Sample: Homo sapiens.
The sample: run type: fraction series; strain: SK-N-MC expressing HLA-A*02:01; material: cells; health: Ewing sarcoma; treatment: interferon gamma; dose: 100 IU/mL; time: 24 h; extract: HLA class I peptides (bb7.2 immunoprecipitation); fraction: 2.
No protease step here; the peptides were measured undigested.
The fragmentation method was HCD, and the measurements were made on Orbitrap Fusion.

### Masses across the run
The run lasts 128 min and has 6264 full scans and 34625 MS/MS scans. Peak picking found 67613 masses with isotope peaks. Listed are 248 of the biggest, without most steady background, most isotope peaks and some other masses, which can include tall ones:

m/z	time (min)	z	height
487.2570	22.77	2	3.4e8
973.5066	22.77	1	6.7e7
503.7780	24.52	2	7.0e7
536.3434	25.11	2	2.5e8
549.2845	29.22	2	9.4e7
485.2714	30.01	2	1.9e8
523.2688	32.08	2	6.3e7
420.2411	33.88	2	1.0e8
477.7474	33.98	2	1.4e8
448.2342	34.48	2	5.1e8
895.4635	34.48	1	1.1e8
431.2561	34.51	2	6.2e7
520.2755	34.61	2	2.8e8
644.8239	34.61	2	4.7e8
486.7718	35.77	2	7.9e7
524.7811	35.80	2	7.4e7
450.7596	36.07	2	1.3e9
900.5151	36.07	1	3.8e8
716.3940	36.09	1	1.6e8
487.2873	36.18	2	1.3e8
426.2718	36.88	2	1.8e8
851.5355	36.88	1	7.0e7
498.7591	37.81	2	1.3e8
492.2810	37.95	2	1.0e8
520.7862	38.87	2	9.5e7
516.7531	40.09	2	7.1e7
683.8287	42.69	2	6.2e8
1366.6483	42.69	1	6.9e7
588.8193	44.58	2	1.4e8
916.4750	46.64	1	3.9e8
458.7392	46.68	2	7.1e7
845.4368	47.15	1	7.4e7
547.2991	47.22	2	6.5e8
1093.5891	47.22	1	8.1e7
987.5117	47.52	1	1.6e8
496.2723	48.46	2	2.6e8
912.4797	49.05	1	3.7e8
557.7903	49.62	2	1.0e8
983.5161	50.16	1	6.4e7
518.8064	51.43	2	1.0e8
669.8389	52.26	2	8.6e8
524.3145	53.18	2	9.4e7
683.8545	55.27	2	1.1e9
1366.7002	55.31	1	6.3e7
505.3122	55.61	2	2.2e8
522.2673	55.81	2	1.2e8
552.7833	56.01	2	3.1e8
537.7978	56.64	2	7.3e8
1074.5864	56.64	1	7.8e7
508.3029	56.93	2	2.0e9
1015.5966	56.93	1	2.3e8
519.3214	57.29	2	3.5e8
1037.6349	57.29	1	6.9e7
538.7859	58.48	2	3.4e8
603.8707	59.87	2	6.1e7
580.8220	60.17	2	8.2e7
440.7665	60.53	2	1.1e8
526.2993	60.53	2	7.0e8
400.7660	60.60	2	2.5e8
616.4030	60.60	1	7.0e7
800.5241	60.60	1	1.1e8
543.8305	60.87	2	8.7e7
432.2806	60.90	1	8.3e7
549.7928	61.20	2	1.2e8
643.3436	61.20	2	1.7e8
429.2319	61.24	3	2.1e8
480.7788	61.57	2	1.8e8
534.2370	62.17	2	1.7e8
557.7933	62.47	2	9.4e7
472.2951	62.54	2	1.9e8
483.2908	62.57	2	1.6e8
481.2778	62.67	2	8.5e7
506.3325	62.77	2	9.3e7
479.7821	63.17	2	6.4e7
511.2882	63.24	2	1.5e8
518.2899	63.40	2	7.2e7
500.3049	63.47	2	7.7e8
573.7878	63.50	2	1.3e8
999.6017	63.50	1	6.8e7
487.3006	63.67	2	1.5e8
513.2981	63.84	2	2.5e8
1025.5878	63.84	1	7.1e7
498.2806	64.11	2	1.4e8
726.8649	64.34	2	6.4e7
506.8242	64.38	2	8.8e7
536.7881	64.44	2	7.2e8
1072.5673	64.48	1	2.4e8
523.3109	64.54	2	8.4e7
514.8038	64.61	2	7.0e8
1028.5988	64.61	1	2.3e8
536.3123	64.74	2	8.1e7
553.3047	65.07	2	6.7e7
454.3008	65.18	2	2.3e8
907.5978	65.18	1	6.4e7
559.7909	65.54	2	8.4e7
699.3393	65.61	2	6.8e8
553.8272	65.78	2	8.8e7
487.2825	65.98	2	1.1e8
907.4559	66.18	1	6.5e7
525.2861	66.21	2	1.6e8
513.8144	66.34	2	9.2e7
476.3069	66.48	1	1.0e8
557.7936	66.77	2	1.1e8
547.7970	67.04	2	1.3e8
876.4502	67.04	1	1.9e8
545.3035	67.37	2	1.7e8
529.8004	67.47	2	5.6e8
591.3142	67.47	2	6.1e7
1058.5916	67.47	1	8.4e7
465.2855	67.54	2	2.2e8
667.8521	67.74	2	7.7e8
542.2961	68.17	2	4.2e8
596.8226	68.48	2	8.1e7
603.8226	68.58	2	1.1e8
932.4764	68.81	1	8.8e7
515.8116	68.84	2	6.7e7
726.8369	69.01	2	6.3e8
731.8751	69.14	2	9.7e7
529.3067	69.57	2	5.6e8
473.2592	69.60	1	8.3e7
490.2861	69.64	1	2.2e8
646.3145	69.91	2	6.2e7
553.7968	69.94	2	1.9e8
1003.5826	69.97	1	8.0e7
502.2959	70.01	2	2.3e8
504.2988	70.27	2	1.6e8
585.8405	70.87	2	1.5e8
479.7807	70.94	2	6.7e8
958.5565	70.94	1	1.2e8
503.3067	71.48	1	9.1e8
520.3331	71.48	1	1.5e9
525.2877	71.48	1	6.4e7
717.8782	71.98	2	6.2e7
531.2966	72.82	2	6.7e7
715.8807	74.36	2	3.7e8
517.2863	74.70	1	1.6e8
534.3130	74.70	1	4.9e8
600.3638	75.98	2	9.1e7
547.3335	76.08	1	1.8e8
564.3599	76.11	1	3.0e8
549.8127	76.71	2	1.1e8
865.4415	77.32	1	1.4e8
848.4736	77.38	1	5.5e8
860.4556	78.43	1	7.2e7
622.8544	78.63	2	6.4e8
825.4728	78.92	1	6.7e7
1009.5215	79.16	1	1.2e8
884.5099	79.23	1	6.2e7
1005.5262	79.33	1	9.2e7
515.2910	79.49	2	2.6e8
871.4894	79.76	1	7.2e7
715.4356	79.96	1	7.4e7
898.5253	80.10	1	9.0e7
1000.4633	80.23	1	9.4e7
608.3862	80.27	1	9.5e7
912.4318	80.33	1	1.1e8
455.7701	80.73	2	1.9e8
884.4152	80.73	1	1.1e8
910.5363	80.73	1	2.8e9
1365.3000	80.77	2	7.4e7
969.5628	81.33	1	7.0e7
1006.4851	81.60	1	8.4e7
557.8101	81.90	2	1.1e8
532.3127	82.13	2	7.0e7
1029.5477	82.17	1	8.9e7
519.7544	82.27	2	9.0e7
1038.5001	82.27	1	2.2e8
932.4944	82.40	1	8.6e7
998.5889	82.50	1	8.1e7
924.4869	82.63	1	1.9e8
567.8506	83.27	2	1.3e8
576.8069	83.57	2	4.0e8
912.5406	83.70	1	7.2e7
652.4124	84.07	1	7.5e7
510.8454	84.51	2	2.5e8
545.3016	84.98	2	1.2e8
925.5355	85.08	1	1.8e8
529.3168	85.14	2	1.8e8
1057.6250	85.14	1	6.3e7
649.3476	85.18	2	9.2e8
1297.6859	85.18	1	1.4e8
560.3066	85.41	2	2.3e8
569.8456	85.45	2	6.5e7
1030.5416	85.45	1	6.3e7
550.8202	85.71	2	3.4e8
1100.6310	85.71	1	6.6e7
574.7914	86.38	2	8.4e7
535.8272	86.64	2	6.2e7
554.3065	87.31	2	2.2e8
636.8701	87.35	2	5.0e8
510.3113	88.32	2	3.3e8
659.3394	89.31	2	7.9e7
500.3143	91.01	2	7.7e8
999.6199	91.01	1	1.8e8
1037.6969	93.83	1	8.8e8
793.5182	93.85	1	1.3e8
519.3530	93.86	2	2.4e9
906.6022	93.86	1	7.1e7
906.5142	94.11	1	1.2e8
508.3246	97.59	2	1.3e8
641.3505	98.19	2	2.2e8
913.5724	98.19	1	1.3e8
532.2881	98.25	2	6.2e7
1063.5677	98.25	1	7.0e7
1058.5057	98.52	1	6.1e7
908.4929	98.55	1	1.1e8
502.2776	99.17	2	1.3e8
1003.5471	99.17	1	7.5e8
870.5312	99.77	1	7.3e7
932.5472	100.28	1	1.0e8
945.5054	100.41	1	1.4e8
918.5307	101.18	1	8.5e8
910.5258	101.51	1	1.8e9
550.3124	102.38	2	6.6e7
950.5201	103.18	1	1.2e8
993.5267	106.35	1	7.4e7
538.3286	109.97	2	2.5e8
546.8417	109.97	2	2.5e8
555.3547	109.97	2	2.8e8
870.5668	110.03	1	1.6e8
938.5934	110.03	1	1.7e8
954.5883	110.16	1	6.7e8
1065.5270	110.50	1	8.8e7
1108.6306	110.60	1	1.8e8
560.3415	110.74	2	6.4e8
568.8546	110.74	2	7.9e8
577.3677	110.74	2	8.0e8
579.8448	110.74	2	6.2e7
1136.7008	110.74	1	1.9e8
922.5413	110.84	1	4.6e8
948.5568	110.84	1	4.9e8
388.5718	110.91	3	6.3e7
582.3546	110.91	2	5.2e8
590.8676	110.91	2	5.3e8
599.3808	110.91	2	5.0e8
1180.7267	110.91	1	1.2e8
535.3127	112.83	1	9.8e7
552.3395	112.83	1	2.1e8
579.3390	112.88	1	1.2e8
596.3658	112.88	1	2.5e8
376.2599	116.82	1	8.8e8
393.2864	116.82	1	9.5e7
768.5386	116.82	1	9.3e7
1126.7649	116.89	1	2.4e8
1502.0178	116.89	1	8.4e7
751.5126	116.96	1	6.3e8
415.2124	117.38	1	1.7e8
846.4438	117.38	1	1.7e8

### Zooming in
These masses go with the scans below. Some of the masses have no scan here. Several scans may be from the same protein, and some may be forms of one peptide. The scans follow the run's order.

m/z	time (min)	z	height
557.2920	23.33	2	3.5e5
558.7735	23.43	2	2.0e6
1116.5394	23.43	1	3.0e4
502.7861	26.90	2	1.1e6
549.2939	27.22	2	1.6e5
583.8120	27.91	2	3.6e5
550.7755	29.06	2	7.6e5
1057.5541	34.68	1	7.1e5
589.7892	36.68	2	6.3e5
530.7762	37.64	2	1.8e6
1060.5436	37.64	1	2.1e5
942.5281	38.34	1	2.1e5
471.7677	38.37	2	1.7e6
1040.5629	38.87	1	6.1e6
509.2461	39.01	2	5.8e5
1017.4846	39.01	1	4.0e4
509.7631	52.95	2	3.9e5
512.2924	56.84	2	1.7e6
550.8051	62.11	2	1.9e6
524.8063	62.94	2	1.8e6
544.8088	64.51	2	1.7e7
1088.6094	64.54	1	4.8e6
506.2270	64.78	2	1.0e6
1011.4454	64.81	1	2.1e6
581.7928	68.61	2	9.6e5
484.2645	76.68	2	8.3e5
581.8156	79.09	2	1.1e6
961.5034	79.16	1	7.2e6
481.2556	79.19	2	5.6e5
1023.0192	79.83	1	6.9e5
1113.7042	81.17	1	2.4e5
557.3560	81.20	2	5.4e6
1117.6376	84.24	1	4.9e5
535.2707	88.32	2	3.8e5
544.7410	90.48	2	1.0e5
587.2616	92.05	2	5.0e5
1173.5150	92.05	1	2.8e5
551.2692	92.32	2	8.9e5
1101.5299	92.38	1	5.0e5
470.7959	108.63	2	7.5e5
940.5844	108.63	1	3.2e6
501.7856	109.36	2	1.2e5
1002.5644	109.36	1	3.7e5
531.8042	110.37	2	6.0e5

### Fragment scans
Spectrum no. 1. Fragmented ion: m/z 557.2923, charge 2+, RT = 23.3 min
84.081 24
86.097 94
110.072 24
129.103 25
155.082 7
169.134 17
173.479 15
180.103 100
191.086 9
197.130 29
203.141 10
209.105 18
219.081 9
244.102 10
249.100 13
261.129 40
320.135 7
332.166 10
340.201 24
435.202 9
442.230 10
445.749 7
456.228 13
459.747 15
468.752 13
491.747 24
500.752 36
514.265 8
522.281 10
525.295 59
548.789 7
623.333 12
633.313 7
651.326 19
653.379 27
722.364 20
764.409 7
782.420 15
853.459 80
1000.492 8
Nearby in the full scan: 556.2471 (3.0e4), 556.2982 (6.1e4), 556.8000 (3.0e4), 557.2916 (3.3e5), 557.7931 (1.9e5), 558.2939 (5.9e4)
Peaks accounted for: 84.081 imm. K-NH3 | 86.097 imm. L/I | 110.072 imm. H | 191.086 M(ox)A-CO internal | 197.130 b2-CH4SO | 203.141 y2 | 209.105 HA internal | 219.081 M(ox)A internal | 261.129 b2 | 332.166 b3 | 340.201 y3 | 456.228 b8 2+ | 468.752 y9-CH4SO 2+ | 491.747 b9 2+ | 500.752 y9 2+ | 525.295 precursor-CH4SO 2+ | 653.379 y6 | 764.409 y7-H2O | 782.420 y7 | 853.459 y8 | 1000.492 y9
Putative peptide: IM(ox)AEGKQHAL 99%
Source protein: Malignant T-cell-amplified sequence 1 (MCTS1, Q9ULC4)

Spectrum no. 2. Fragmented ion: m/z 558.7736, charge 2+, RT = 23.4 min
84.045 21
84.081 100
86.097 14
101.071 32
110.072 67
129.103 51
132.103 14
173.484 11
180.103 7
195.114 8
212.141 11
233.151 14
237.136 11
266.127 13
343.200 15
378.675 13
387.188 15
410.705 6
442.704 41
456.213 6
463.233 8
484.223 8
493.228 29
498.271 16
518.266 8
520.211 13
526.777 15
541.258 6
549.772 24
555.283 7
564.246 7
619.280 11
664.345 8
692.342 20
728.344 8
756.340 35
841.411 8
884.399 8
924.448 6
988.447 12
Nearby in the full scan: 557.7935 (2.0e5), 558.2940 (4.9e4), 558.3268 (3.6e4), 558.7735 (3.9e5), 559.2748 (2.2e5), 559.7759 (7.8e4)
Peaks accounted for: 84.045 imm. E-H2O | 84.081 imm. K-NH3 | 86.097 imm. L/I | 101.071 imm. Q | 110.072 imm. H | 132.103 y1 | 212.141 b2-CH4SO | 233.151 y2 | 237.136 VH internal | 266.127 HQ internal | 343.200 y3-H2O | 378.675 b6 2+ | 442.704 b7 2+ | 456.213 b4-CH4SO | 484.223 b8-H2O 2+ | 493.228 b8 2+ | 498.271 y4 | 520.211 b4 | 526.777 precursor-CH4SO 2+ | 549.772 precursor-H2O 2+ | 555.283 b5-CH4SO | 619.280 b5 | 692.342 b6-CH4SO | 728.344 a6 | 756.340 b6 | 841.411 y7 | 884.399 b7 | 924.448 y8-CH4SO | 988.447 y8
Putative peptide: KM(ox)EDVHQTL 99%
Source protein: Breast cancer anti-estrogen resistance protein 1 (BCAR1, P56945)

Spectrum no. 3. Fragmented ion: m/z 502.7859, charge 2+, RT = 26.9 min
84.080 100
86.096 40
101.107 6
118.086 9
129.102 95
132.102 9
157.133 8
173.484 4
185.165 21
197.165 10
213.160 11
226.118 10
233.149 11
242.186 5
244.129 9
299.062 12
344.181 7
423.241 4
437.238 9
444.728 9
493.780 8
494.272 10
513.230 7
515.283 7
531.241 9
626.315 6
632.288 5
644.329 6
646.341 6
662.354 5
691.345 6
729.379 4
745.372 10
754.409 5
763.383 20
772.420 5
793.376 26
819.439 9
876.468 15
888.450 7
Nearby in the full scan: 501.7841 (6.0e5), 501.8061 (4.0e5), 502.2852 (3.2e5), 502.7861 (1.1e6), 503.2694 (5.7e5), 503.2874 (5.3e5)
Peaks accounted for: 84.080 imm. K-NH3 | 86.096 imm. L/I | 101.107 a1 | 132.102 y1 | 233.149 y2 | 242.186 b2 | 344.181 y3-H2O | 437.238 b8 2+ | 493.780 precursor-H2O 2+ | 494.272 precursor-NH3 2+ | 515.283 b5 | 745.372 y7-H2O | 754.409 b7-H2O | 763.383 y7 | 772.420 b7 | 876.468 y8
Putative peptide: KLGTDKETL 95% / KLKSEGETI 5%
More than one sequence is compatible with the scan.
Source protein: Protein EURL homolog (EURL, Q9NYK6)
Probably mixed in: VIM(ox)KSSPEV (2+), giving 118.086 y1 | 213.160 b2 | 646.341 y6 | 662.354 b6 | 793.376 y7 | 888.450 b8

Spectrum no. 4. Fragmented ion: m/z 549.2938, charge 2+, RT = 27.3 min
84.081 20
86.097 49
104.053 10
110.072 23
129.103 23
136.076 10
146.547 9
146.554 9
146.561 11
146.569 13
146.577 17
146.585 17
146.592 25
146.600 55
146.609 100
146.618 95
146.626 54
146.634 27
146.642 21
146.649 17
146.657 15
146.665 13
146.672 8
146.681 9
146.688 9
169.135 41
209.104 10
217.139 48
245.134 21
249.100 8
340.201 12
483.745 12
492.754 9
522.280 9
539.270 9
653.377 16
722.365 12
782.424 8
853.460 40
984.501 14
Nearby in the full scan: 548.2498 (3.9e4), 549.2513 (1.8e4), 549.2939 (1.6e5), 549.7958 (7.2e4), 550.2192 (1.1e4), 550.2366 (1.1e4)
Against scan 1, this peptide measures about 16.00 Da lighter. Recurring here: that scan's y3, y6, y7 and y8. Moved by the same mass, divided by the ion's charge: scan 1's b2 to 245.134, b9 2+ to 483.745, y9 to 984.501, y9 2+ to 492.754.
Peaks accounted for: 84.081 imm. K-NH3 | 86.097 imm. L/I | 104.053 imm. M | 110.072 imm. H | 217.139 a2 | 245.134 b2 | 340.201 y3 | 483.745 b9 2+ | 492.754 y9 2+ | 653.377 y6 | 782.424 y7 | 853.460 y8 | 984.501 y9
Putative peptide: IMAEGKQHAL 99%
Source protein: Malignant T-cell-amplified sequence 1 (MCTS1, Q9ULC4)

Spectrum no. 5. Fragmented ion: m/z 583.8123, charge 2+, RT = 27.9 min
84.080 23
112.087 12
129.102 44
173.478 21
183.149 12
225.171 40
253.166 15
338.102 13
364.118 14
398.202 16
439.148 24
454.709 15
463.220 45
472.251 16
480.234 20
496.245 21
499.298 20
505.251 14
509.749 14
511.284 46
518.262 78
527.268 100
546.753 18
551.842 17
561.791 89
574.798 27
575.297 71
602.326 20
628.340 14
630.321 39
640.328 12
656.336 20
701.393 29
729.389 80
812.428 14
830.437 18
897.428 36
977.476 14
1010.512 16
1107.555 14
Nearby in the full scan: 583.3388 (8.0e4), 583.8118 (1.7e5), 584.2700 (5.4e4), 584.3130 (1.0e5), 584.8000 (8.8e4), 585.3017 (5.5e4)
Peaks accounted for: 112.087 imm. R-NH3 | 253.166 b2-NH3 | 398.202 y3 | 509.749 b8-NH3 2+ | 511.284 y4 | 518.262 b8 2+ | 575.297 precursor-NH3 2+ | 628.340 a5 | 640.328 y5 | 656.336 b5 | 897.428 y7 | 1010.512 y8
Putative peptide: RIQEELEHL 60% / RLEQEHLLE 10%
More than one sequence is compatible with the scan.
Source protein: SH3 domain-binding protein 5-like (SH3BP5L, Q7L8J4), if the peptide is right

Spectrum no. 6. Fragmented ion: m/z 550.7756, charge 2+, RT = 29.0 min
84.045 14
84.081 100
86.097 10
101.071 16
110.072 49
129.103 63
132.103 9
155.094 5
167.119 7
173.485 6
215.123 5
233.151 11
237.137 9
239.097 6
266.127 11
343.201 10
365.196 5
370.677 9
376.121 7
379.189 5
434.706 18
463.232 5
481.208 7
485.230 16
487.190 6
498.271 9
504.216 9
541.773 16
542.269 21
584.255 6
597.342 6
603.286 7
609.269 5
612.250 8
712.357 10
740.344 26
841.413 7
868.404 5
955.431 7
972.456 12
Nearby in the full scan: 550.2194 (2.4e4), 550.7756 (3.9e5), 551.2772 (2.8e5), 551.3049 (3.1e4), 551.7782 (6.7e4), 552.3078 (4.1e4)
Relative to scan 2, this peptide measures about 16.00 Da lighter. The peaks in common include that scan's y1, y2, y4 and y7. Moved by the same mass, divided by the ion's charge: that scan's b4 to 504.216, b5 to 603.286, b6 to 740.344, b6 2+ to 370.677, b7 to 868.404.
Peaks accounted for: 84.045 imm. E-H2O | 84.081 imm. K-NH3 | 86.097 imm. L/I | 101.071 imm. Q | 110.072 imm. H | 132.103 y1 | 233.151 y2 | 237.137 VH internal | 266.127 HQ internal | 343.201 y3-H2O | 365.196 VHQ internal | 370.677 b6 2+ | 376.121 MED internal | 434.706 b7 2+ | 481.208 EDVH internal | 485.230 b8 2+ | 487.190 b4-NH3 | 498.271 y4 | 504.216 b4 | 541.773 precursor-H2O 2+ | 542.269 precursor-NH3 2+ | 597.342 y5 | 603.286 b5 | 740.344 b6 | 841.413 y7 | 868.404 b7 | 955.431 y8-NH3 | 972.456 y8
Putative peptide: KMEDVHQTL 99%
Source protein: Breast cancer anti-estrogen resistance protein 1 (BCAR1, P56945)

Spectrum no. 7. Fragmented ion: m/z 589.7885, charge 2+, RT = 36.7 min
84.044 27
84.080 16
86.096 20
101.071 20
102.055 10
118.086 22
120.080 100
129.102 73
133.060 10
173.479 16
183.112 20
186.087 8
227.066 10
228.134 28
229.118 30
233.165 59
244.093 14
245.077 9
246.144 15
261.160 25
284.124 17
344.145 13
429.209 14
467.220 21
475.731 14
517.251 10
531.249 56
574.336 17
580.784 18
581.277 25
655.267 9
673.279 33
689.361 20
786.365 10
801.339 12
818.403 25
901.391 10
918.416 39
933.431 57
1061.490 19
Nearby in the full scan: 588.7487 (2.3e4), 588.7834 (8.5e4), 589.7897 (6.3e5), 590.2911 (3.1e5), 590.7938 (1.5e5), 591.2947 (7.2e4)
Peaks accounted for: 84.044 imm. E-H2O | 84.080 imm. K-NH3 | 86.096 imm. L/I | 101.071 imm. Q | 102.055 imm. E | 118.086 y1 | 120.080 imm. F | 186.087 GQ internal | 227.066 DE-H2O internal | 228.134 y2-H2O | 229.118 y2-NH3 | 233.165 a2 | 244.093 QD internal | 245.077 DE internal | 246.144 y2 | 261.160 b2 | 344.145 y3-NH3 | 429.209 KGQD internal | 467.220 b8 2+ | 531.249 b9 2+ | 574.336 b5 | 580.784 precursor-H2O 2+ | 581.277 precursor-NH3 2+ | 689.361 b6 | 818.403 b7 | 901.391 y8-NH3 | 918.416 y8 | 933.431 b8 | 1061.490 b9
Putative peptide: FLKGQDEDQV 99%
Source protein: Integrator complex subunit 6 (INTS6, Q9UL03)

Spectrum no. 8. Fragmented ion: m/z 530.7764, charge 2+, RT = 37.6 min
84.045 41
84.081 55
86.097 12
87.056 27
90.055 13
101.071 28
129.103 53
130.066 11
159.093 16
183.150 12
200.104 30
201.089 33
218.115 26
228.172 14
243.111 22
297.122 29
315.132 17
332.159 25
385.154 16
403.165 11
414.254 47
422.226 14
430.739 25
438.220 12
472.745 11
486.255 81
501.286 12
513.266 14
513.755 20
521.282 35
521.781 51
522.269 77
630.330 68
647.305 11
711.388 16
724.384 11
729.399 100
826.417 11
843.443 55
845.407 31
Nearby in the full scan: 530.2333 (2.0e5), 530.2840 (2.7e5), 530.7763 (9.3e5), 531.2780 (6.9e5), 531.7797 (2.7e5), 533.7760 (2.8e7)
Peaks accounted for: 84.045 imm. E-H2O | 84.081 imm. K-NH3 | 87.056 imm. N | 90.055 y1 | 101.071 imm. Q | 159.093 imm. W | 200.104 y2-H2O | 201.089 y2-NH3 | 218.115 y2 | 228.172 b2 | 243.111 NQ internal | 315.132 y3-NH3 | 332.159 y3 | 385.154 WSE-H2O internal | 403.165 WSE internal | 414.254 b3 | 422.226 b7 2+ | 486.255 b8 2+ | 501.286 b4 | 522.269 precursor-NH3 2+ | 630.330 b5 | 647.305 y6 | 711.388 b6-H2O | 729.399 b6 | 826.417 b7-NH3 | 843.443 b7
Putative peptide: KVWSEVNQA 99%
Source protein: Glucose-induced degradation protein 8 homolog (GID8, Q9NWU2)

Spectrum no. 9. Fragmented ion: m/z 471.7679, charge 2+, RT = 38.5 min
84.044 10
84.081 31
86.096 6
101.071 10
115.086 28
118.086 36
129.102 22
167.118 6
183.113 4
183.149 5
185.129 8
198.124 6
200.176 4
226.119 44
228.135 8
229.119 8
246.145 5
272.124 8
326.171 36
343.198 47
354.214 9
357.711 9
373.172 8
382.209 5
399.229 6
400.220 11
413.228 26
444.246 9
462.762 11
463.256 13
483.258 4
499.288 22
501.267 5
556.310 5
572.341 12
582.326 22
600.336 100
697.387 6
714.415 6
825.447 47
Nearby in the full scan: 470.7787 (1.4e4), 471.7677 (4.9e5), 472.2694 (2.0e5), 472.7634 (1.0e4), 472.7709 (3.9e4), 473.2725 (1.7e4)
Peaks accounted for: 84.044 imm. Q-NH3 | 84.081 imm. K-NH3 | 101.071 imm. Q | 118.086 y1 | 198.124 PQ-CO internal | 200.176 a2 | 226.119 PQ internal | 228.135 y2-H2O | 229.119 y2-NH3 | 246.145 y2 | 272.124 VGD internal | 326.171 y3-NH3 | 343.198 y3 | 373.172 GDVT internal | 382.209 b4-H2O | 400.220 b4 | 413.228 b8 2+ | 444.246 y4 | 462.762 precursor-H2O 2+ | 463.256 precursor-NH3 2+ | 499.288 b5 | 572.341 a6 | 582.326 b6-H2O | 600.336 b6 | 697.387 b7 | 825.447 b8
Putative peptide: KVGDVTPQV 99%
Source protein: Treacle protein (TCOF1, Q13428)

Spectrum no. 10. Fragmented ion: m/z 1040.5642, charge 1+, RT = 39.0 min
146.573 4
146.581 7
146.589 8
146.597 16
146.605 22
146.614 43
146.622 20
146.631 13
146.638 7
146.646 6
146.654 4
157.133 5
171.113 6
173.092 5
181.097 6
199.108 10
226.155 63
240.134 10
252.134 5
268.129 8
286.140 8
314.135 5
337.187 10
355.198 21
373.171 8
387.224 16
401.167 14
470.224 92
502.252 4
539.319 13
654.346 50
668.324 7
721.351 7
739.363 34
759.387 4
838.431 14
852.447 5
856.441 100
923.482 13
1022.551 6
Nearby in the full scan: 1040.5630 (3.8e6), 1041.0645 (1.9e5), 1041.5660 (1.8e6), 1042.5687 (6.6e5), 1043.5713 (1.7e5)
Peaks accounted for: 157.133 a2 | 171.113 y2-H2O | 314.135 DPT internal | 337.187 PKE-H2O internal | 355.198 PKE internal | 373.171 KED internal | 387.224 y4 | 470.224 PKED internal | 502.252 y5 | 539.319 b5 | 654.346 b6 | 668.324 PKEDPT internal | 759.387 y7 | 838.431 y8-H2O | 852.447 b8 | 856.441 y8 | 923.482 b9 | 1022.551 precursor-H2O
Putative peptide: ALPKEDPTAV 99%
Source protein: Coatomer subunit gamma-1 (COPG1, Q9Y678)

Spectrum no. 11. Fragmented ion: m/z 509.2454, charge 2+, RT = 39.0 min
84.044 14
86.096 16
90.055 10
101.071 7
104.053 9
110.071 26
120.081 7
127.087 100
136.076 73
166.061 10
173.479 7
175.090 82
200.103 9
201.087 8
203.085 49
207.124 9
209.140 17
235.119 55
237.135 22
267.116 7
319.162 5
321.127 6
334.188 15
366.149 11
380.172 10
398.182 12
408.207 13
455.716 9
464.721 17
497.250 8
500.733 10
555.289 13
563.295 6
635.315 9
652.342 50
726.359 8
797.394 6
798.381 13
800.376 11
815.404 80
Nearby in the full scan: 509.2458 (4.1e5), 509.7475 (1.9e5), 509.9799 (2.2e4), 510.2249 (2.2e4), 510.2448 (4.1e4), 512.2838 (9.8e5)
Peaks accounted for: 84.044 imm. Q-NH3 | 90.055 y1 | 101.071 imm. Q | 104.053 imm. M | 110.071 imm. H | 136.076 imm. Y | 175.090 a2 | 200.103 y2-H2O | 201.087 y2-NH3 | 203.085 b2 | 207.124 PH-CO internal | 209.140 HV-CO internal | 235.119 PH internal | 237.135 HV internal | 319.162 y3 | 334.188 PHV internal | 366.149 b3 | 398.182 YPH internal | 408.207 y7 2+ | 455.716 b8-H2O 2+ | 464.721 b8 2+ | 497.250 YPHV internal | 500.733 precursor-NH3 2+ | 555.289 y5 | 563.295 PHVTQ internal | 635.315 y6-NH3 | 652.342 y6 | 797.394 y7-H2O | 798.381 y7-NH3 | 800.376 b7 | 815.404 y7
Putative peptide: AMYPHVTQA 99%
Source protein: Mitochondrial Rho GTPase 1 (RHOT1, Q8IXI2)

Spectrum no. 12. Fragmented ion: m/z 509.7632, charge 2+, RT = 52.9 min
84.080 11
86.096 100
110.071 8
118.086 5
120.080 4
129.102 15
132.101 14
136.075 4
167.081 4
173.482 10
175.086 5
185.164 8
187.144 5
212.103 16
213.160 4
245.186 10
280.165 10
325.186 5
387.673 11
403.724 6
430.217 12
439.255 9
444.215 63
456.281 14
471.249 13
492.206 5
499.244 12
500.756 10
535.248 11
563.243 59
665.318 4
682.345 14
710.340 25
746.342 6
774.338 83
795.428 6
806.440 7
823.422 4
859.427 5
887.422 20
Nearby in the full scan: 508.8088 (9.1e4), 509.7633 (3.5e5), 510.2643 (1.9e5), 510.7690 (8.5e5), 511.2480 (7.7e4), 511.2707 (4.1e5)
Peaks accounted for: 86.096 imm. L/I | 132.101 y1 | 212.103 PN internal | 245.186 y2 | 325.186 PNL internal | 387.673 b7 2+ | 439.255 y4-NH3 | 444.215 b8 2+ | 456.281 y4 | 492.206 b4 | 499.244 b5-CH4SO | 500.756 precursor-H2O 2+ | 535.248 a5 | 563.243 b5 | 710.340 b7-CH4SO | 746.342 a7 | 774.338 b7 | 823.422 b8-CH4SO | 859.427 a8 | 887.422 b8
Putative peptide: RMM(ox)GAPNLI 50% / RM(ox)MGAPNLI 45%
These differ only in where the modification sits.
Source protein: Integrator complex subunit 6 (INTS6, Q9UL03)

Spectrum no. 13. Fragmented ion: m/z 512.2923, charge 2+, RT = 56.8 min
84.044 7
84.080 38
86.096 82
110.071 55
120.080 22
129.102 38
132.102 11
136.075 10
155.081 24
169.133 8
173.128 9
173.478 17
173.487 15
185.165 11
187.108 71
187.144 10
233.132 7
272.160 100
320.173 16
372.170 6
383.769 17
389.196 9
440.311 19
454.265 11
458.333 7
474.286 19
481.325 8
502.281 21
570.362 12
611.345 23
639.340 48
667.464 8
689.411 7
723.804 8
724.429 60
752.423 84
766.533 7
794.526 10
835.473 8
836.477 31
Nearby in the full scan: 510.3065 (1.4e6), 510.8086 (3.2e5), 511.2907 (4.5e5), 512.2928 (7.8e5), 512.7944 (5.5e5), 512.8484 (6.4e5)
Peaks accounted for: 86.096 imm. L/I | 110.071 imm. H | 155.081 PG internal | 272.160 y3 | 320.173 b5 2+ | 372.170 b3-NH3 | 389.196 b3 | 474.286 a4 | 502.281 b4 | 611.345 a5 | 639.340 b5 | 724.429 a6 | 752.423 b6
Putative peptide: RTMIHIPGV 98%
Source protein: Adenomatous polyposis coli protein (APC, P25054)

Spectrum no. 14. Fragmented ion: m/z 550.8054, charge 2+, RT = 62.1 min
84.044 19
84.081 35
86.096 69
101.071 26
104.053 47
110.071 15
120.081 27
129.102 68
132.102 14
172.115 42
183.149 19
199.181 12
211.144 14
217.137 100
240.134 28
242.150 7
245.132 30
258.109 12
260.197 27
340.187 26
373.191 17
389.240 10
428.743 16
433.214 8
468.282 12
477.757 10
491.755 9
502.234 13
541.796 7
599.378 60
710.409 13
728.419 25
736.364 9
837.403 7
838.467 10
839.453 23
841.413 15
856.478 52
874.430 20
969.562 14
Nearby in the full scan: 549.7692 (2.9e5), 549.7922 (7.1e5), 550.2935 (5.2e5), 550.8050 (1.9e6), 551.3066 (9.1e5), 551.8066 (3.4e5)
Peaks accounted for: 84.044 imm. E-H2O | 84.081 imm. K-NH3 | 86.096 imm. L/I | 101.071 imm. Q | 104.053 imm. M | 132.102 y1 | 183.149 PL-CO internal | 211.144 PL internal | 217.137 a2 | 242.150 LQ internal | 245.132 b2 | 258.109 QE internal | 260.197 y2 | 340.187 EPL internal | 373.191 b3 | 389.240 y3 | 428.743 y7 2+ | 468.282 PLEK internal | 502.234 b4 | 541.796 precursor-H2O 2+ | 599.378 y5 | 710.409 y6-H2O | 728.419 y6 | 838.467 y7-H2O | 839.453 y7-NH3 | 841.413 b7 | 856.478 y7 | 969.562 y8
Putative peptide: MLQEPLEKL 99%
Source protein: Cytochrome c oxidase assembly protein COX19 (COX19, Q49B96)

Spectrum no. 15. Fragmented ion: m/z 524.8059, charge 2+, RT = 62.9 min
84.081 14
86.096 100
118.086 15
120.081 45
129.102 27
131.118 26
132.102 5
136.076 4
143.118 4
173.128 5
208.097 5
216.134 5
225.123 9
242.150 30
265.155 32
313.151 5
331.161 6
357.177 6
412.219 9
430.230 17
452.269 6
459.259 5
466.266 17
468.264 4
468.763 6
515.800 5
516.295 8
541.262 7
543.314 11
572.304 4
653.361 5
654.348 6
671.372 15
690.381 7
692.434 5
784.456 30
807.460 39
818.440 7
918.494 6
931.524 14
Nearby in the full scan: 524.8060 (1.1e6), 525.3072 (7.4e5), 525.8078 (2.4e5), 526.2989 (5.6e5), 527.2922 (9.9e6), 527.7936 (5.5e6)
Peaks accounted for: 84.081 imm. K-NH3 | 86.096 imm. L/I | 118.086 y1 | 120.081 imm. F | 216.134 SK internal | 225.123 b2-NH3 | 242.150 b2 | 265.155 y2 | 313.151 DSK-H2O internal | 331.161 DSK internal | 357.177 b3 | 430.230 DSKV internal | 459.259 y8-H2O 2+ | 466.266 b8 2+ | 468.264 y8 2+ | 515.800 precursor-H2O 2+ | 516.295 precursor-NH3 2+ | 572.304 b5 | 653.361 b6-H2O | 654.348 b6-NH3 | 671.372 b6 | 692.434 y6 | 784.456 b7 | 807.460 y7 | 918.494 y8-NH3 | 931.524 b8
Putative peptide: LQDSKVIFV 99%
Source protein: Nuclear factor of activated T-cells, cytoplasmic 1 (NFATC1, O95644)

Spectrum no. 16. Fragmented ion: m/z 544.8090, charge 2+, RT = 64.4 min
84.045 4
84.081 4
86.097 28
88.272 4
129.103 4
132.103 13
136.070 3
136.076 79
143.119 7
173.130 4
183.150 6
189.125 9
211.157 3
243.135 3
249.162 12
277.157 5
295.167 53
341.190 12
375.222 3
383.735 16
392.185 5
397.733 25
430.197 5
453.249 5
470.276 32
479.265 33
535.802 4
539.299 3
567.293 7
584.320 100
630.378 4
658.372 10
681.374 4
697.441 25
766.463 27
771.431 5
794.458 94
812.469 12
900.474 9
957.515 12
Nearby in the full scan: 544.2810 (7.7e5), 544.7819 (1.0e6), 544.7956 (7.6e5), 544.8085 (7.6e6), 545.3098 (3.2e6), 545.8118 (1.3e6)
Peaks accounted for: 86.097 imm. L/I | 132.103 y1 | 136.076 imm. Y | 277.157 y2-H2O | 295.167 y2 | 341.190 b6 2+ | 397.733 b7 2+ | 453.249 b4-NH3 | 470.276 b4 | 479.265 b8 2+ | 535.802 precursor-H2O 2+ | 567.293 b5-NH3 | 584.320 b5 | 681.374 b6 | 766.463 a7 | 794.458 b7 | 957.515 b8
Putative peptide: RVVDNPIYL 99%
Source protein: Lon protease homolog, mitochondrial (LONP1, P36776)

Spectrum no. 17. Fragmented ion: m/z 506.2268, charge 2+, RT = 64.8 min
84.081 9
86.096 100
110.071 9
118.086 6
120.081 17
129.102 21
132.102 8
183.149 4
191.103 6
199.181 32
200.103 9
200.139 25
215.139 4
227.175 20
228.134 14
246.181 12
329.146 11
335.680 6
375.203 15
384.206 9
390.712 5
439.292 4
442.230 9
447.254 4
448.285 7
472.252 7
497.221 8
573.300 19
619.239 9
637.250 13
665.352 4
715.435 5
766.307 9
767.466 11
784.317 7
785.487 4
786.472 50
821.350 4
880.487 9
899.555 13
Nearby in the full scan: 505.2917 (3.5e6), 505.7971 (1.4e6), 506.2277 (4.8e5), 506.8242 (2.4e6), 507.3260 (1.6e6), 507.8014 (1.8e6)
Peaks accounted for: 86.096 imm. L/I | 120.081 imm. F | 191.103 y2 | 200.139 a2 | 228.134 b2 | 375.203 b3 | 472.252 b4 | 497.221 precursor-H2O 2+ | 619.239 y6-H2O | 637.250 y6 | 766.307 y7-H2O | 784.317 y7 | 821.350 b7
Putative peptide: NLFPDSM(ox)TA 99%
Source protein: RNA-binding protein 39 (RBM39, Q14498)

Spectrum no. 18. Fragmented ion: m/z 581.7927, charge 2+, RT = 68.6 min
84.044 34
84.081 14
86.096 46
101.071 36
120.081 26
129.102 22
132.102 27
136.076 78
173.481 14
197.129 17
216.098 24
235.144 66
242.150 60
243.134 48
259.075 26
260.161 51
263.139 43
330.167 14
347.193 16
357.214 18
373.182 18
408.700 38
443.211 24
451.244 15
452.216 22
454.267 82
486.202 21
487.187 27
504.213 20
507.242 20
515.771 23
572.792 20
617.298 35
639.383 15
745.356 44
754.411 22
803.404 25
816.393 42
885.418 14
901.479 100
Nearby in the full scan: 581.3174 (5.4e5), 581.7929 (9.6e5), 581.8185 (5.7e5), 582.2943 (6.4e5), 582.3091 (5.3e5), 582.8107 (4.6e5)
Peaks accounted for: 84.044 imm. Q-NH3 | 86.096 imm. L/I | 101.071 a1 | 132.102 y1 | 242.150 y2-H2O | 243.134 y2-NH3 | 259.075 b2-NH3 | 260.161 y2 | 330.167 y3-NH3 | 347.193 y3 | 486.202 b4-H2O | 487.187 b4-NH3 | 504.213 b4 | 572.792 precursor-H2O 2+ | 617.298 b5 | 745.356 b6 | 816.393 b7 | 885.418 b8-H2O
Putative peptide: QM(ox)LDIQASQL 99%
Source protein: Abl interactor 2 (ABI2, Q9NYB9)
Probably mixed in: YVFDGKPPQL (2+), giving 263.139 b2 | 357.214 y3 | 454.267 y4 | 639.383 y6 | 754.411 y7 | 901.479 y8

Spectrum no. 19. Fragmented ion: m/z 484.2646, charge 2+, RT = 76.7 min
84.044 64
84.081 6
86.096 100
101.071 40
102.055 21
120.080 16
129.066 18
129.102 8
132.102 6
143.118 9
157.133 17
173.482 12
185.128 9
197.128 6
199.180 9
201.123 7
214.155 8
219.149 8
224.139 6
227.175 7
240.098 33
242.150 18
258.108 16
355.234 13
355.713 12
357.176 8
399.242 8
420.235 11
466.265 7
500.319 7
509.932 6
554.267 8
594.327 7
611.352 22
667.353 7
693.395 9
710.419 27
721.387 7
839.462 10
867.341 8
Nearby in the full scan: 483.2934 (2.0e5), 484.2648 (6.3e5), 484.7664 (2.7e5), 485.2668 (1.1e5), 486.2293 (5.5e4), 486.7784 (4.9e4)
Peaks accounted for: no assignments
Putative peptide: unassigned

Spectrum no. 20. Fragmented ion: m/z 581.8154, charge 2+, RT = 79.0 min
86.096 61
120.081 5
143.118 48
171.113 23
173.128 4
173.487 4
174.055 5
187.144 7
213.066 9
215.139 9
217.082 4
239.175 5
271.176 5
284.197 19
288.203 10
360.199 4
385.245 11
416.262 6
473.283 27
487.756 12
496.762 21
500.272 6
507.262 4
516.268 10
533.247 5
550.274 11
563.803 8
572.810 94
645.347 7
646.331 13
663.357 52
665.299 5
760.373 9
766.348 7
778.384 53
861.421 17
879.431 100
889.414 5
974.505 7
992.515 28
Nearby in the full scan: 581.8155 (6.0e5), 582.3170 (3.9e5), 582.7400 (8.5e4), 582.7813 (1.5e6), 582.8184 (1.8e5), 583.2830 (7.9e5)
Peaks accounted for: no assignments
Putative peptide: unknown

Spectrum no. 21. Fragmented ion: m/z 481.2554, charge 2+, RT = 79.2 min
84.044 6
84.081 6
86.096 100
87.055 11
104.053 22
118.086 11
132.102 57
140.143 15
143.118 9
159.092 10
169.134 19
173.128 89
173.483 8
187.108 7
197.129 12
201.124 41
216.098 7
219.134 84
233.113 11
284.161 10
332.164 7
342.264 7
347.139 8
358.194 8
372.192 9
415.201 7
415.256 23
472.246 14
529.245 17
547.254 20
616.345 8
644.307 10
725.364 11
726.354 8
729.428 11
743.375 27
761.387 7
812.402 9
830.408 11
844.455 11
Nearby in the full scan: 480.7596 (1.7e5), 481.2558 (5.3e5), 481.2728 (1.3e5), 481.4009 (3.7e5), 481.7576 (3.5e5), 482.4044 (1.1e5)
Peaks accounted for: 86.096 imm. L/I | 87.055 imm. N | 104.053 imm. M | 132.102 y1 | 169.134 PV-CO internal | 173.128 a2 | 187.108 VS internal | 197.129 PV internal | 201.124 b2 | 216.098 TN internal | 219.134 y2 | 284.161 PVS internal | 332.164 b3 | 347.139 MTN internal | 415.201 b4-H2O | 415.256 y4 | 472.246 precursor-H2O 2+ | 529.245 b5-H2O | 547.254 b5 | 644.307 b6 | 725.364 b7-H2O | 726.354 b7-NH3 | 743.375 b7 | 761.387 y7 | 812.402 b8-H2O | 830.408 b8
Putative peptide: SLMTNPVSI 99%
Source protein: E3 ubiquitin-protein ligase TRIM38 (TRIM38, O00635)

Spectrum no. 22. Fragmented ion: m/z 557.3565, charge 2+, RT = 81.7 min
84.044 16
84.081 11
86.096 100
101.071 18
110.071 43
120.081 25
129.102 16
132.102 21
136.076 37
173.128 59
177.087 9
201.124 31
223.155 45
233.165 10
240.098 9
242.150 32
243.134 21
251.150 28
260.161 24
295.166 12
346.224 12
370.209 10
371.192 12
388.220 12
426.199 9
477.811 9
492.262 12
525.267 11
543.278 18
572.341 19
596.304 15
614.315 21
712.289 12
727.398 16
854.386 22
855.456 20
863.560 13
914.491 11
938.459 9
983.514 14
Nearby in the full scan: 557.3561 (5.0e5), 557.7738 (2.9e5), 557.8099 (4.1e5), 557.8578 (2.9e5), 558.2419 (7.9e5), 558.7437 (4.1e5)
Peaks accounted for: 84.081 imm. K-NH3 | 86.096 imm. L/I | 110.071 imm. H | 132.102 y1 | 136.076 imm. Y | 223.155 a2 | 251.150 b2 | 295.166 y2 | 346.224 b3-H2O | 863.560 y7
Putative peptide: HILTKILYL 90%
Source protein: Coatomer subunit gamma-1 (COPG1, Q9Y678) (or a close relative)
Probably mixed in: SLAGDVALQQL (2+), giving 201.124 b2 | 260.161 y2 | 388.220 y3 | 543.278 b6 | 572.341 y5 | 614.315 b7 | 727.398 b8 | 855.456 b9 | 914.491 y9 | 983.514 b10

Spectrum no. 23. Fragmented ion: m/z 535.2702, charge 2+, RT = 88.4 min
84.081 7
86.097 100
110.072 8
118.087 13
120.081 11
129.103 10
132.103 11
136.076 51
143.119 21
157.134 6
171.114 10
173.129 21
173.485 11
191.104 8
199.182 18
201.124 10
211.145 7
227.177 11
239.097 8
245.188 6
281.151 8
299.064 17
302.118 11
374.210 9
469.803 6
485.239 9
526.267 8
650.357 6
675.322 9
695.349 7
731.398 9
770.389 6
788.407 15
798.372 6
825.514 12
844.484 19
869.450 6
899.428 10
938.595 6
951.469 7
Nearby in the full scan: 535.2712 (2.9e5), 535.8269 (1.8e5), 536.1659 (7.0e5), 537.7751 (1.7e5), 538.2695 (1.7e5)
Peaks accounted for: 86.097 imm. L/I | 110.072 imm. H | 132.103 y1 | 143.119 a2 | 171.114 b2 | 485.239 y4 | 526.267 precursor-H2O 2+ | 899.428 y7
Putative peptide: GLDWLSHEL 90%
Source protein: ADP-ribosylation factor 5 (ARF5, P84085)

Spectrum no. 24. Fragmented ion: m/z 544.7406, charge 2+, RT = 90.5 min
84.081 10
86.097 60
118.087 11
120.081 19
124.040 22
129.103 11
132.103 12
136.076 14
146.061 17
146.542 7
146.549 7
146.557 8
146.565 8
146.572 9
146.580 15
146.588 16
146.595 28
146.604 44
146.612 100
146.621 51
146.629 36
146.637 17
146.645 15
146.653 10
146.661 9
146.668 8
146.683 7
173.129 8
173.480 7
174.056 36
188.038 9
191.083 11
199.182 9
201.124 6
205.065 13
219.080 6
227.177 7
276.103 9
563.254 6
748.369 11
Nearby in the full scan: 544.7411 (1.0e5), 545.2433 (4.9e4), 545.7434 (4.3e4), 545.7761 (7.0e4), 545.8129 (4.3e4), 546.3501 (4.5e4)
Peaks accounted for: no assignments
Putative peptide: unidentified

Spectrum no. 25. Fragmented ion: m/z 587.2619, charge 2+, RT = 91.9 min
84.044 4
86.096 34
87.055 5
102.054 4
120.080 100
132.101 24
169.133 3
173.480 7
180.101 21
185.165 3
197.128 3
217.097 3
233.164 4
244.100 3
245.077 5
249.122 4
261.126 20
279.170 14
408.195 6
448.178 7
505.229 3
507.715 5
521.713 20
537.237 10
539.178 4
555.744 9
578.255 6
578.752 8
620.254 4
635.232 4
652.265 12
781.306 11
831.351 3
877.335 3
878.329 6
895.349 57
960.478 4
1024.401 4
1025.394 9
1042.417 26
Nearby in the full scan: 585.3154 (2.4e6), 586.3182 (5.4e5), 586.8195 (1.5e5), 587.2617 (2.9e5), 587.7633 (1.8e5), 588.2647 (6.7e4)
Peaks accounted for: 84.044 imm. E-H2O | 86.096 imm. L/I | 87.055 imm. N | 102.054 imm. E | 120.080 imm. F | 132.101 y1 | 197.128 b2-CH4SO | 245.077 ED internal | 261.126 b2 | 279.170 y2 | 408.195 b3 | 505.229 y4-NH3 | 537.237 b4 | 539.178 M(ox)FED internal | 578.255 precursor-H2O 2+ | 578.752 precursor-NH3 2+ | 620.254 y5-NH3 | 652.265 b5 | 781.306 b6 | 831.351 b7-CH4SO | 877.335 b7-H2O | 878.329 b7-NH3 | 895.349 b7 | 1024.401 b8-H2O | 1025.394 b8-NH3 | 1042.417 b8
Putative peptide: LM(ox)FEDENFI 99%
Source protein: Influenza virus NS1A-binding protein (IVNS1ABP, Q9Y6Y0)

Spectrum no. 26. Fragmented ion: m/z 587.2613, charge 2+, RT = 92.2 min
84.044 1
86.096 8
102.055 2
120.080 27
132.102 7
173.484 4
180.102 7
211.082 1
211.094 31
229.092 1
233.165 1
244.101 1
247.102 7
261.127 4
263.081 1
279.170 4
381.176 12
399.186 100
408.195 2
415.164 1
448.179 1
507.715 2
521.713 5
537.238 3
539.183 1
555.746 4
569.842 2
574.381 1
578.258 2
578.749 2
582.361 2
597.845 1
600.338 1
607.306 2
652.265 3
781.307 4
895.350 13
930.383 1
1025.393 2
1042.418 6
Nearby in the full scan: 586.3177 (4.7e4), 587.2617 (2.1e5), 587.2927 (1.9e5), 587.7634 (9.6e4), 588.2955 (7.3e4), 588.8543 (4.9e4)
The same precursor as scan 25 and at about the same time. The peaks in common include that scan's b3, b4, b5, b6, b7, b8, y1 and y2.
Peaks accounted for: 84.044 imm. E-H2O | 86.096 imm. L/I | 102.055 imm. E | 120.080 imm. F | 132.102 y1 | 261.127 b2 | 279.170 y2 | 408.195 b3 | 537.238 b4 | 539.183 M(ox)FED internal | 578.258 precursor-H2O 2+ | 578.749 precursor-NH3 2+ | 652.265 b5 | 781.307 b6 | 895.350 b7 | 1025.393 b8-NH3 | 1042.418 b8
Putative peptide: LM(ox)FEDENFI 99%
Source protein: Influenza virus NS1A-binding protein (IVNS1ABP, Q9Y6Y0)

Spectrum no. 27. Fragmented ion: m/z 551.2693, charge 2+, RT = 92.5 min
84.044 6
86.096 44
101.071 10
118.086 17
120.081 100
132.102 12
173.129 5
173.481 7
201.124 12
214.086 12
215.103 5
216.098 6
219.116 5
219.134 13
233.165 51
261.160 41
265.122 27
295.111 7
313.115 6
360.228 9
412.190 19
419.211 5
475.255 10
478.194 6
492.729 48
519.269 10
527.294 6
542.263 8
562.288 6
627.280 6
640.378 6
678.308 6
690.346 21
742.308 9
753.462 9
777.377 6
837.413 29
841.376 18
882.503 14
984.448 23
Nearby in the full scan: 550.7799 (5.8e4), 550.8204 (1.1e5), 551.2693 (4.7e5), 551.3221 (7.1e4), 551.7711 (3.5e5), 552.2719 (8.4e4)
Peaks accounted for: 84.044 imm. Q-NH3 | 86.096 imm. L/I | 101.071 imm. Q | 118.086 y1 | 120.081 imm. F | 201.124 y2-CH4SO | 215.103 VD internal | 216.098 SQ internal | 233.165 a2 | 261.160 b2 | 265.122 y2 | 295.111 FM(ox) internal | 360.228 b3 | 412.190 y3 | 475.255 b4 | 478.194 DSQF internal | 519.269 precursor-CH4SO 2+ | 542.263 precursor-H2O 2+ | 562.288 b5 | 627.280 y5 | 678.308 y6-CH4SO | 690.346 b6 | 742.308 y6 | 777.377 y7-CH4SO | 837.413 b7 | 841.376 y7 | 984.448 b8
Putative peptide: FLVDSQFM(ox)V 99%
Source protein: GPN-loop GTPase 3 (GPN3, Q9UHW5)

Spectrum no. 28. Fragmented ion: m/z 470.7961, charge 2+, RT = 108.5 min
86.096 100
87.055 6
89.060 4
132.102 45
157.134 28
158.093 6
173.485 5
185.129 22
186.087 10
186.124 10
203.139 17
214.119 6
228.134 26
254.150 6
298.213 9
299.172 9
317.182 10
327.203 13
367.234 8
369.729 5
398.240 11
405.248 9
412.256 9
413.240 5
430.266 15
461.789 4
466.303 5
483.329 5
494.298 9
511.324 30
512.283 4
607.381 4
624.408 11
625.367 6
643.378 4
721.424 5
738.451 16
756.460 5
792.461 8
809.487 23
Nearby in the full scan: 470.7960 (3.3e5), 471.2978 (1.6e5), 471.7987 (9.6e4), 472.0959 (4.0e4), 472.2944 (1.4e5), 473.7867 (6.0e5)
Peaks accounted for: 86.096 imm. L/I | 87.055 imm. N | 132.102 y1 | 157.134 a2 | 158.093 NA-CO internal | 185.129 b2 | 186.087 NA internal | 186.124 NV-CO internal | 203.139 y2 | 214.119 NV internal | 228.134 IN internal | 298.213 b3 | 299.172 y3-H2O | 317.182 y3 | 327.203 INV internal | 398.240 VLNA internal | 412.256 b4 | 413.240 y4-NH3 | 430.266 y4 | 461.789 precursor-H2O 2+ | 483.329 a5 | 494.298 b5-NH3 | 511.324 b5 | 607.381 b6-NH3 | 624.408 b6 | 643.378 y6 | 721.424 b7-NH3 | 738.451 b7 | 756.460 y7 | 792.461 b8-NH3 | 809.487 b8
Putative peptide: ALINVLNAL 99%
Source protein: Kinesin-like protein KIF18B (KIF18B, Q86Y91)

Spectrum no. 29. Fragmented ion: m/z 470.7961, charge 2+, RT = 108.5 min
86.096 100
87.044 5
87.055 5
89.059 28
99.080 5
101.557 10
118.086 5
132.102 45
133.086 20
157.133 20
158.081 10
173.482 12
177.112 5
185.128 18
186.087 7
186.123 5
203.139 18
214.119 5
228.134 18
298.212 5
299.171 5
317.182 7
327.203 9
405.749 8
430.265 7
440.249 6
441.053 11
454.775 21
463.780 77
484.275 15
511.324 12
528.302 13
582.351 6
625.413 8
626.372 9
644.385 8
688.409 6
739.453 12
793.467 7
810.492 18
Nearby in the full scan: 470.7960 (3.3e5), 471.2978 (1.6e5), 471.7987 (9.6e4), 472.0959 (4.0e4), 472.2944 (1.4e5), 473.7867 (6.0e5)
The same precursor as scan 28 and at about the same time. Recurring here: scan 28's b2, b3, b5, y1, y2, y3 and y4.
Peaks accounted for: 86.096 imm. L/I | 87.055 imm. N | 132.102 y1 | 157.133 a2 | 185.128 b2 | 203.139 y2 | 298.212 b3 | 299.171 y3-H2O | 317.182 y3 | 327.203 INV internal | 430.265 y4 | 511.324 b5
Putative peptide: ALINVLNAL 99%
Source protein: Kinesin-like protein KIF18B (KIF18B, Q86Y91)

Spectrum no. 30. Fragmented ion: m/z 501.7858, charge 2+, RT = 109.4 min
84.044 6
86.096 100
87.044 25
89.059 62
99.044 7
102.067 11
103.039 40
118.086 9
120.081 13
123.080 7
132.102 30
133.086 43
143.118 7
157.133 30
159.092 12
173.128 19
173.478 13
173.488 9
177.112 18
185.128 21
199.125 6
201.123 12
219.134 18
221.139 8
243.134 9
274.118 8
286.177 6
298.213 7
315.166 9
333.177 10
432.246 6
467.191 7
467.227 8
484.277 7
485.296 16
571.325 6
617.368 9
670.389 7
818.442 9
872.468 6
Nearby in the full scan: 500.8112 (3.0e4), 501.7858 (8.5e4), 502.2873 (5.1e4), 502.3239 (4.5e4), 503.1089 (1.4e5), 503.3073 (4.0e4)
Peaks accounted for: 86.096 imm. L/I | 132.102 y1 | 157.133 a2 | 159.092 imm. W | 185.128 b2 | 201.123 y2-H2O | 219.134 y2 | 274.118 SW internal | 298.213 b3 | 315.166 y3-H2O | 333.177 y3 | 432.246 y4 | 571.325 b5 | 670.389 b6 | 818.442 y7
Putative peptide: ALLSWVNSL 99%
Source protein: Nuclear mitotic apparatus protein 1 (NUMA1, Q14980)

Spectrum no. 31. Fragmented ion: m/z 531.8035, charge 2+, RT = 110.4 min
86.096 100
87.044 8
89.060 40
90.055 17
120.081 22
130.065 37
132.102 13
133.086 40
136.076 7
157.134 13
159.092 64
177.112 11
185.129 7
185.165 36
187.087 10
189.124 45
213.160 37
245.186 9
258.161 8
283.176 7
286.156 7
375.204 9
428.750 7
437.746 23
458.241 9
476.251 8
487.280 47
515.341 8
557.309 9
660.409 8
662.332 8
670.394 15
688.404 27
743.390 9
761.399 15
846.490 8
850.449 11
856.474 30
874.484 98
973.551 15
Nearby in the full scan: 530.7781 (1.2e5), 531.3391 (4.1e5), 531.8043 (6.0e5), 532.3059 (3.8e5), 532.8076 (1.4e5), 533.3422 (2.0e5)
Peaks accounted for: 86.096 imm. L/I | 90.055 y1 | 120.081 imm. F | 159.092 imm. W | 185.165 a2 | 189.124 y2 | 213.160 b2 | 258.161 WV-CO internal | 286.156 WV internal | 375.204 y3 | 458.241 TGLW internal | 557.309 b6-H2O | 660.409 a7 | 670.394 b7-H2O | 688.404 b7 | 846.490 a8 | 850.449 y8 | 856.474 b8-H2O | 874.484 b8 | 973.551 b9
Putative peptide: VLFGTGLWVA 90%
Source protein: Carnitine O-palmitoyltransferase 1, liver isoform (CPT1A, P50416)

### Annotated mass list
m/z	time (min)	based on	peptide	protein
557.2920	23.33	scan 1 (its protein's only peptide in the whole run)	IM(ox)AEGKQHAL	MCTS1 (rests on one peptide)
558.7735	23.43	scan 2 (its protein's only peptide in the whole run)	KM(ox)EDVHQTL	BCAR1 (rests on one peptide)
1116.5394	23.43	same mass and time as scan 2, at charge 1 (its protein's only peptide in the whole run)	KM(ox)EDVHQTL	BCAR1 (rests on one peptide)
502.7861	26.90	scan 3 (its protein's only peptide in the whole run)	KLGTDKETL	EURL (rests on one peptide)
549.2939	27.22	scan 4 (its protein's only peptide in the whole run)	IMAEGKQHAL	MCTS1 (rests on one peptide)
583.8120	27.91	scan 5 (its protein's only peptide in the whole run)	RIQEELEHL (uncertain)	SH3BP5L, if the peptide is right (rests on one peptide)
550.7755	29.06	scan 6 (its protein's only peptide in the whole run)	KMEDVHQTL	BCAR1 (rests on one peptide)
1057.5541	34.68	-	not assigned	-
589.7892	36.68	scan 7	FLKGQDEDQV	INTS6
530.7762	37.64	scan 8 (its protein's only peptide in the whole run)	KVWSEVNQA	GID8 (rests on one peptide)
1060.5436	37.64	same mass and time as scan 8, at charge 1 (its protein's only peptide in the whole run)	KVWSEVNQA	GID8 (rests on one peptide)
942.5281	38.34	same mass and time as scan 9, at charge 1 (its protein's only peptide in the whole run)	KVGDVTPQV	TCOF1 (rests on one peptide)
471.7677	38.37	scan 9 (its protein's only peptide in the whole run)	KVGDVTPQV	TCOF1 (rests on one peptide)
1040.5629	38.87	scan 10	ALPKEDPTAV	COPG1
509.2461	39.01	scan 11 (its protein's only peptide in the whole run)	AMYPHVTQA	RHOT1 (rests on one peptide)
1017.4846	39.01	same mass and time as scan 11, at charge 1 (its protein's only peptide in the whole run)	AMYPHVTQA	RHOT1 (rests on one peptide)
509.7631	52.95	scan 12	RMM(ox)GAPNLI (site uncertain)	INTS6
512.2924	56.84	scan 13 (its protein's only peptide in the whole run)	RTMIHIPGV	APC (rests on one peptide)
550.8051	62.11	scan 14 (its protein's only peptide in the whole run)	MLQEPLEKL	COX19 (rests on one peptide)
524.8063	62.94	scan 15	LQDSKVIFV	NFATC1
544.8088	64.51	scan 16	RVVDNPIYL	LONP1
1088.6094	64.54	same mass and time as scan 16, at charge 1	RVVDNPIYL	LONP1
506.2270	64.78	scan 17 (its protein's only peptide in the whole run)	NLFPDSM(ox)TA	RBM39 (rests on one peptide)
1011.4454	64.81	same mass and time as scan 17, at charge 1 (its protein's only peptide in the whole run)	NLFPDSM(ox)TA	RBM39 (rests on one peptide)
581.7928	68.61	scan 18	QM(ox)LDIQASQL	ABI2
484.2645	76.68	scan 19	not assigned	-
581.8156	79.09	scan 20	not assigned	-
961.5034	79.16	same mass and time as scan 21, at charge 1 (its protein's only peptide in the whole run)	SLMTNPVSI	TRIM38 (rests on one peptide)
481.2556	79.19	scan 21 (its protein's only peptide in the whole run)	SLMTNPVSI	TRIM38 (rests on one peptide)
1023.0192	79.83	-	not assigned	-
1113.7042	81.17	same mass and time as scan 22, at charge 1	HILTKILYL	COPG1 (or a close relative)
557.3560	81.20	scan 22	HILTKILYL	COPG1 (or a close relative)
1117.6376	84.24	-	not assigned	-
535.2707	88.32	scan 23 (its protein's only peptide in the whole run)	GLDWLSHEL	ARF5 (rests on one peptide)
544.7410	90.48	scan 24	not assigned	-
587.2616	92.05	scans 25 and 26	LM(ox)FEDENFI	IVNS1ABP
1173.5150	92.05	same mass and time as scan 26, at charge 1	LM(ox)FEDENFI	IVNS1ABP
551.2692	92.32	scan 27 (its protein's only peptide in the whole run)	FLVDSQFM(ox)V	GPN3 (rests on one peptide)
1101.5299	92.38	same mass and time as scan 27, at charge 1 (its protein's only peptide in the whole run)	FLVDSQFM(ox)V	GPN3 (rests on one peptide)
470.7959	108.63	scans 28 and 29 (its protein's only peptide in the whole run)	ALINVLNAL	KIF18B (rests on one peptide)
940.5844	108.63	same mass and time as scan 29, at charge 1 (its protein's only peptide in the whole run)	ALINVLNAL	KIF18B (rests on one peptide)
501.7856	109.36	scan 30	ALLSWVNSL	NUMA1
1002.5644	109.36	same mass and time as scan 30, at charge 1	ALLSWVNSL	NUMA1
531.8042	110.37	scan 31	VLFGTGLWVA	CPT1A

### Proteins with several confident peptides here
- Scans 7 and 12: 2 peptides of Integrator complex subunit 6 (INTS6, Q9UL03). These scans cover residues 432-440 and 570-579 of its 887 residues.
- Scans 10 and 22: 2 peptides of Coatomer subunit gamma-1 (COPG1, Q9Y678). These scans cover residues 46-54 and 711-720 of its 874 residues. 1 of the peptides could also come from a close relative.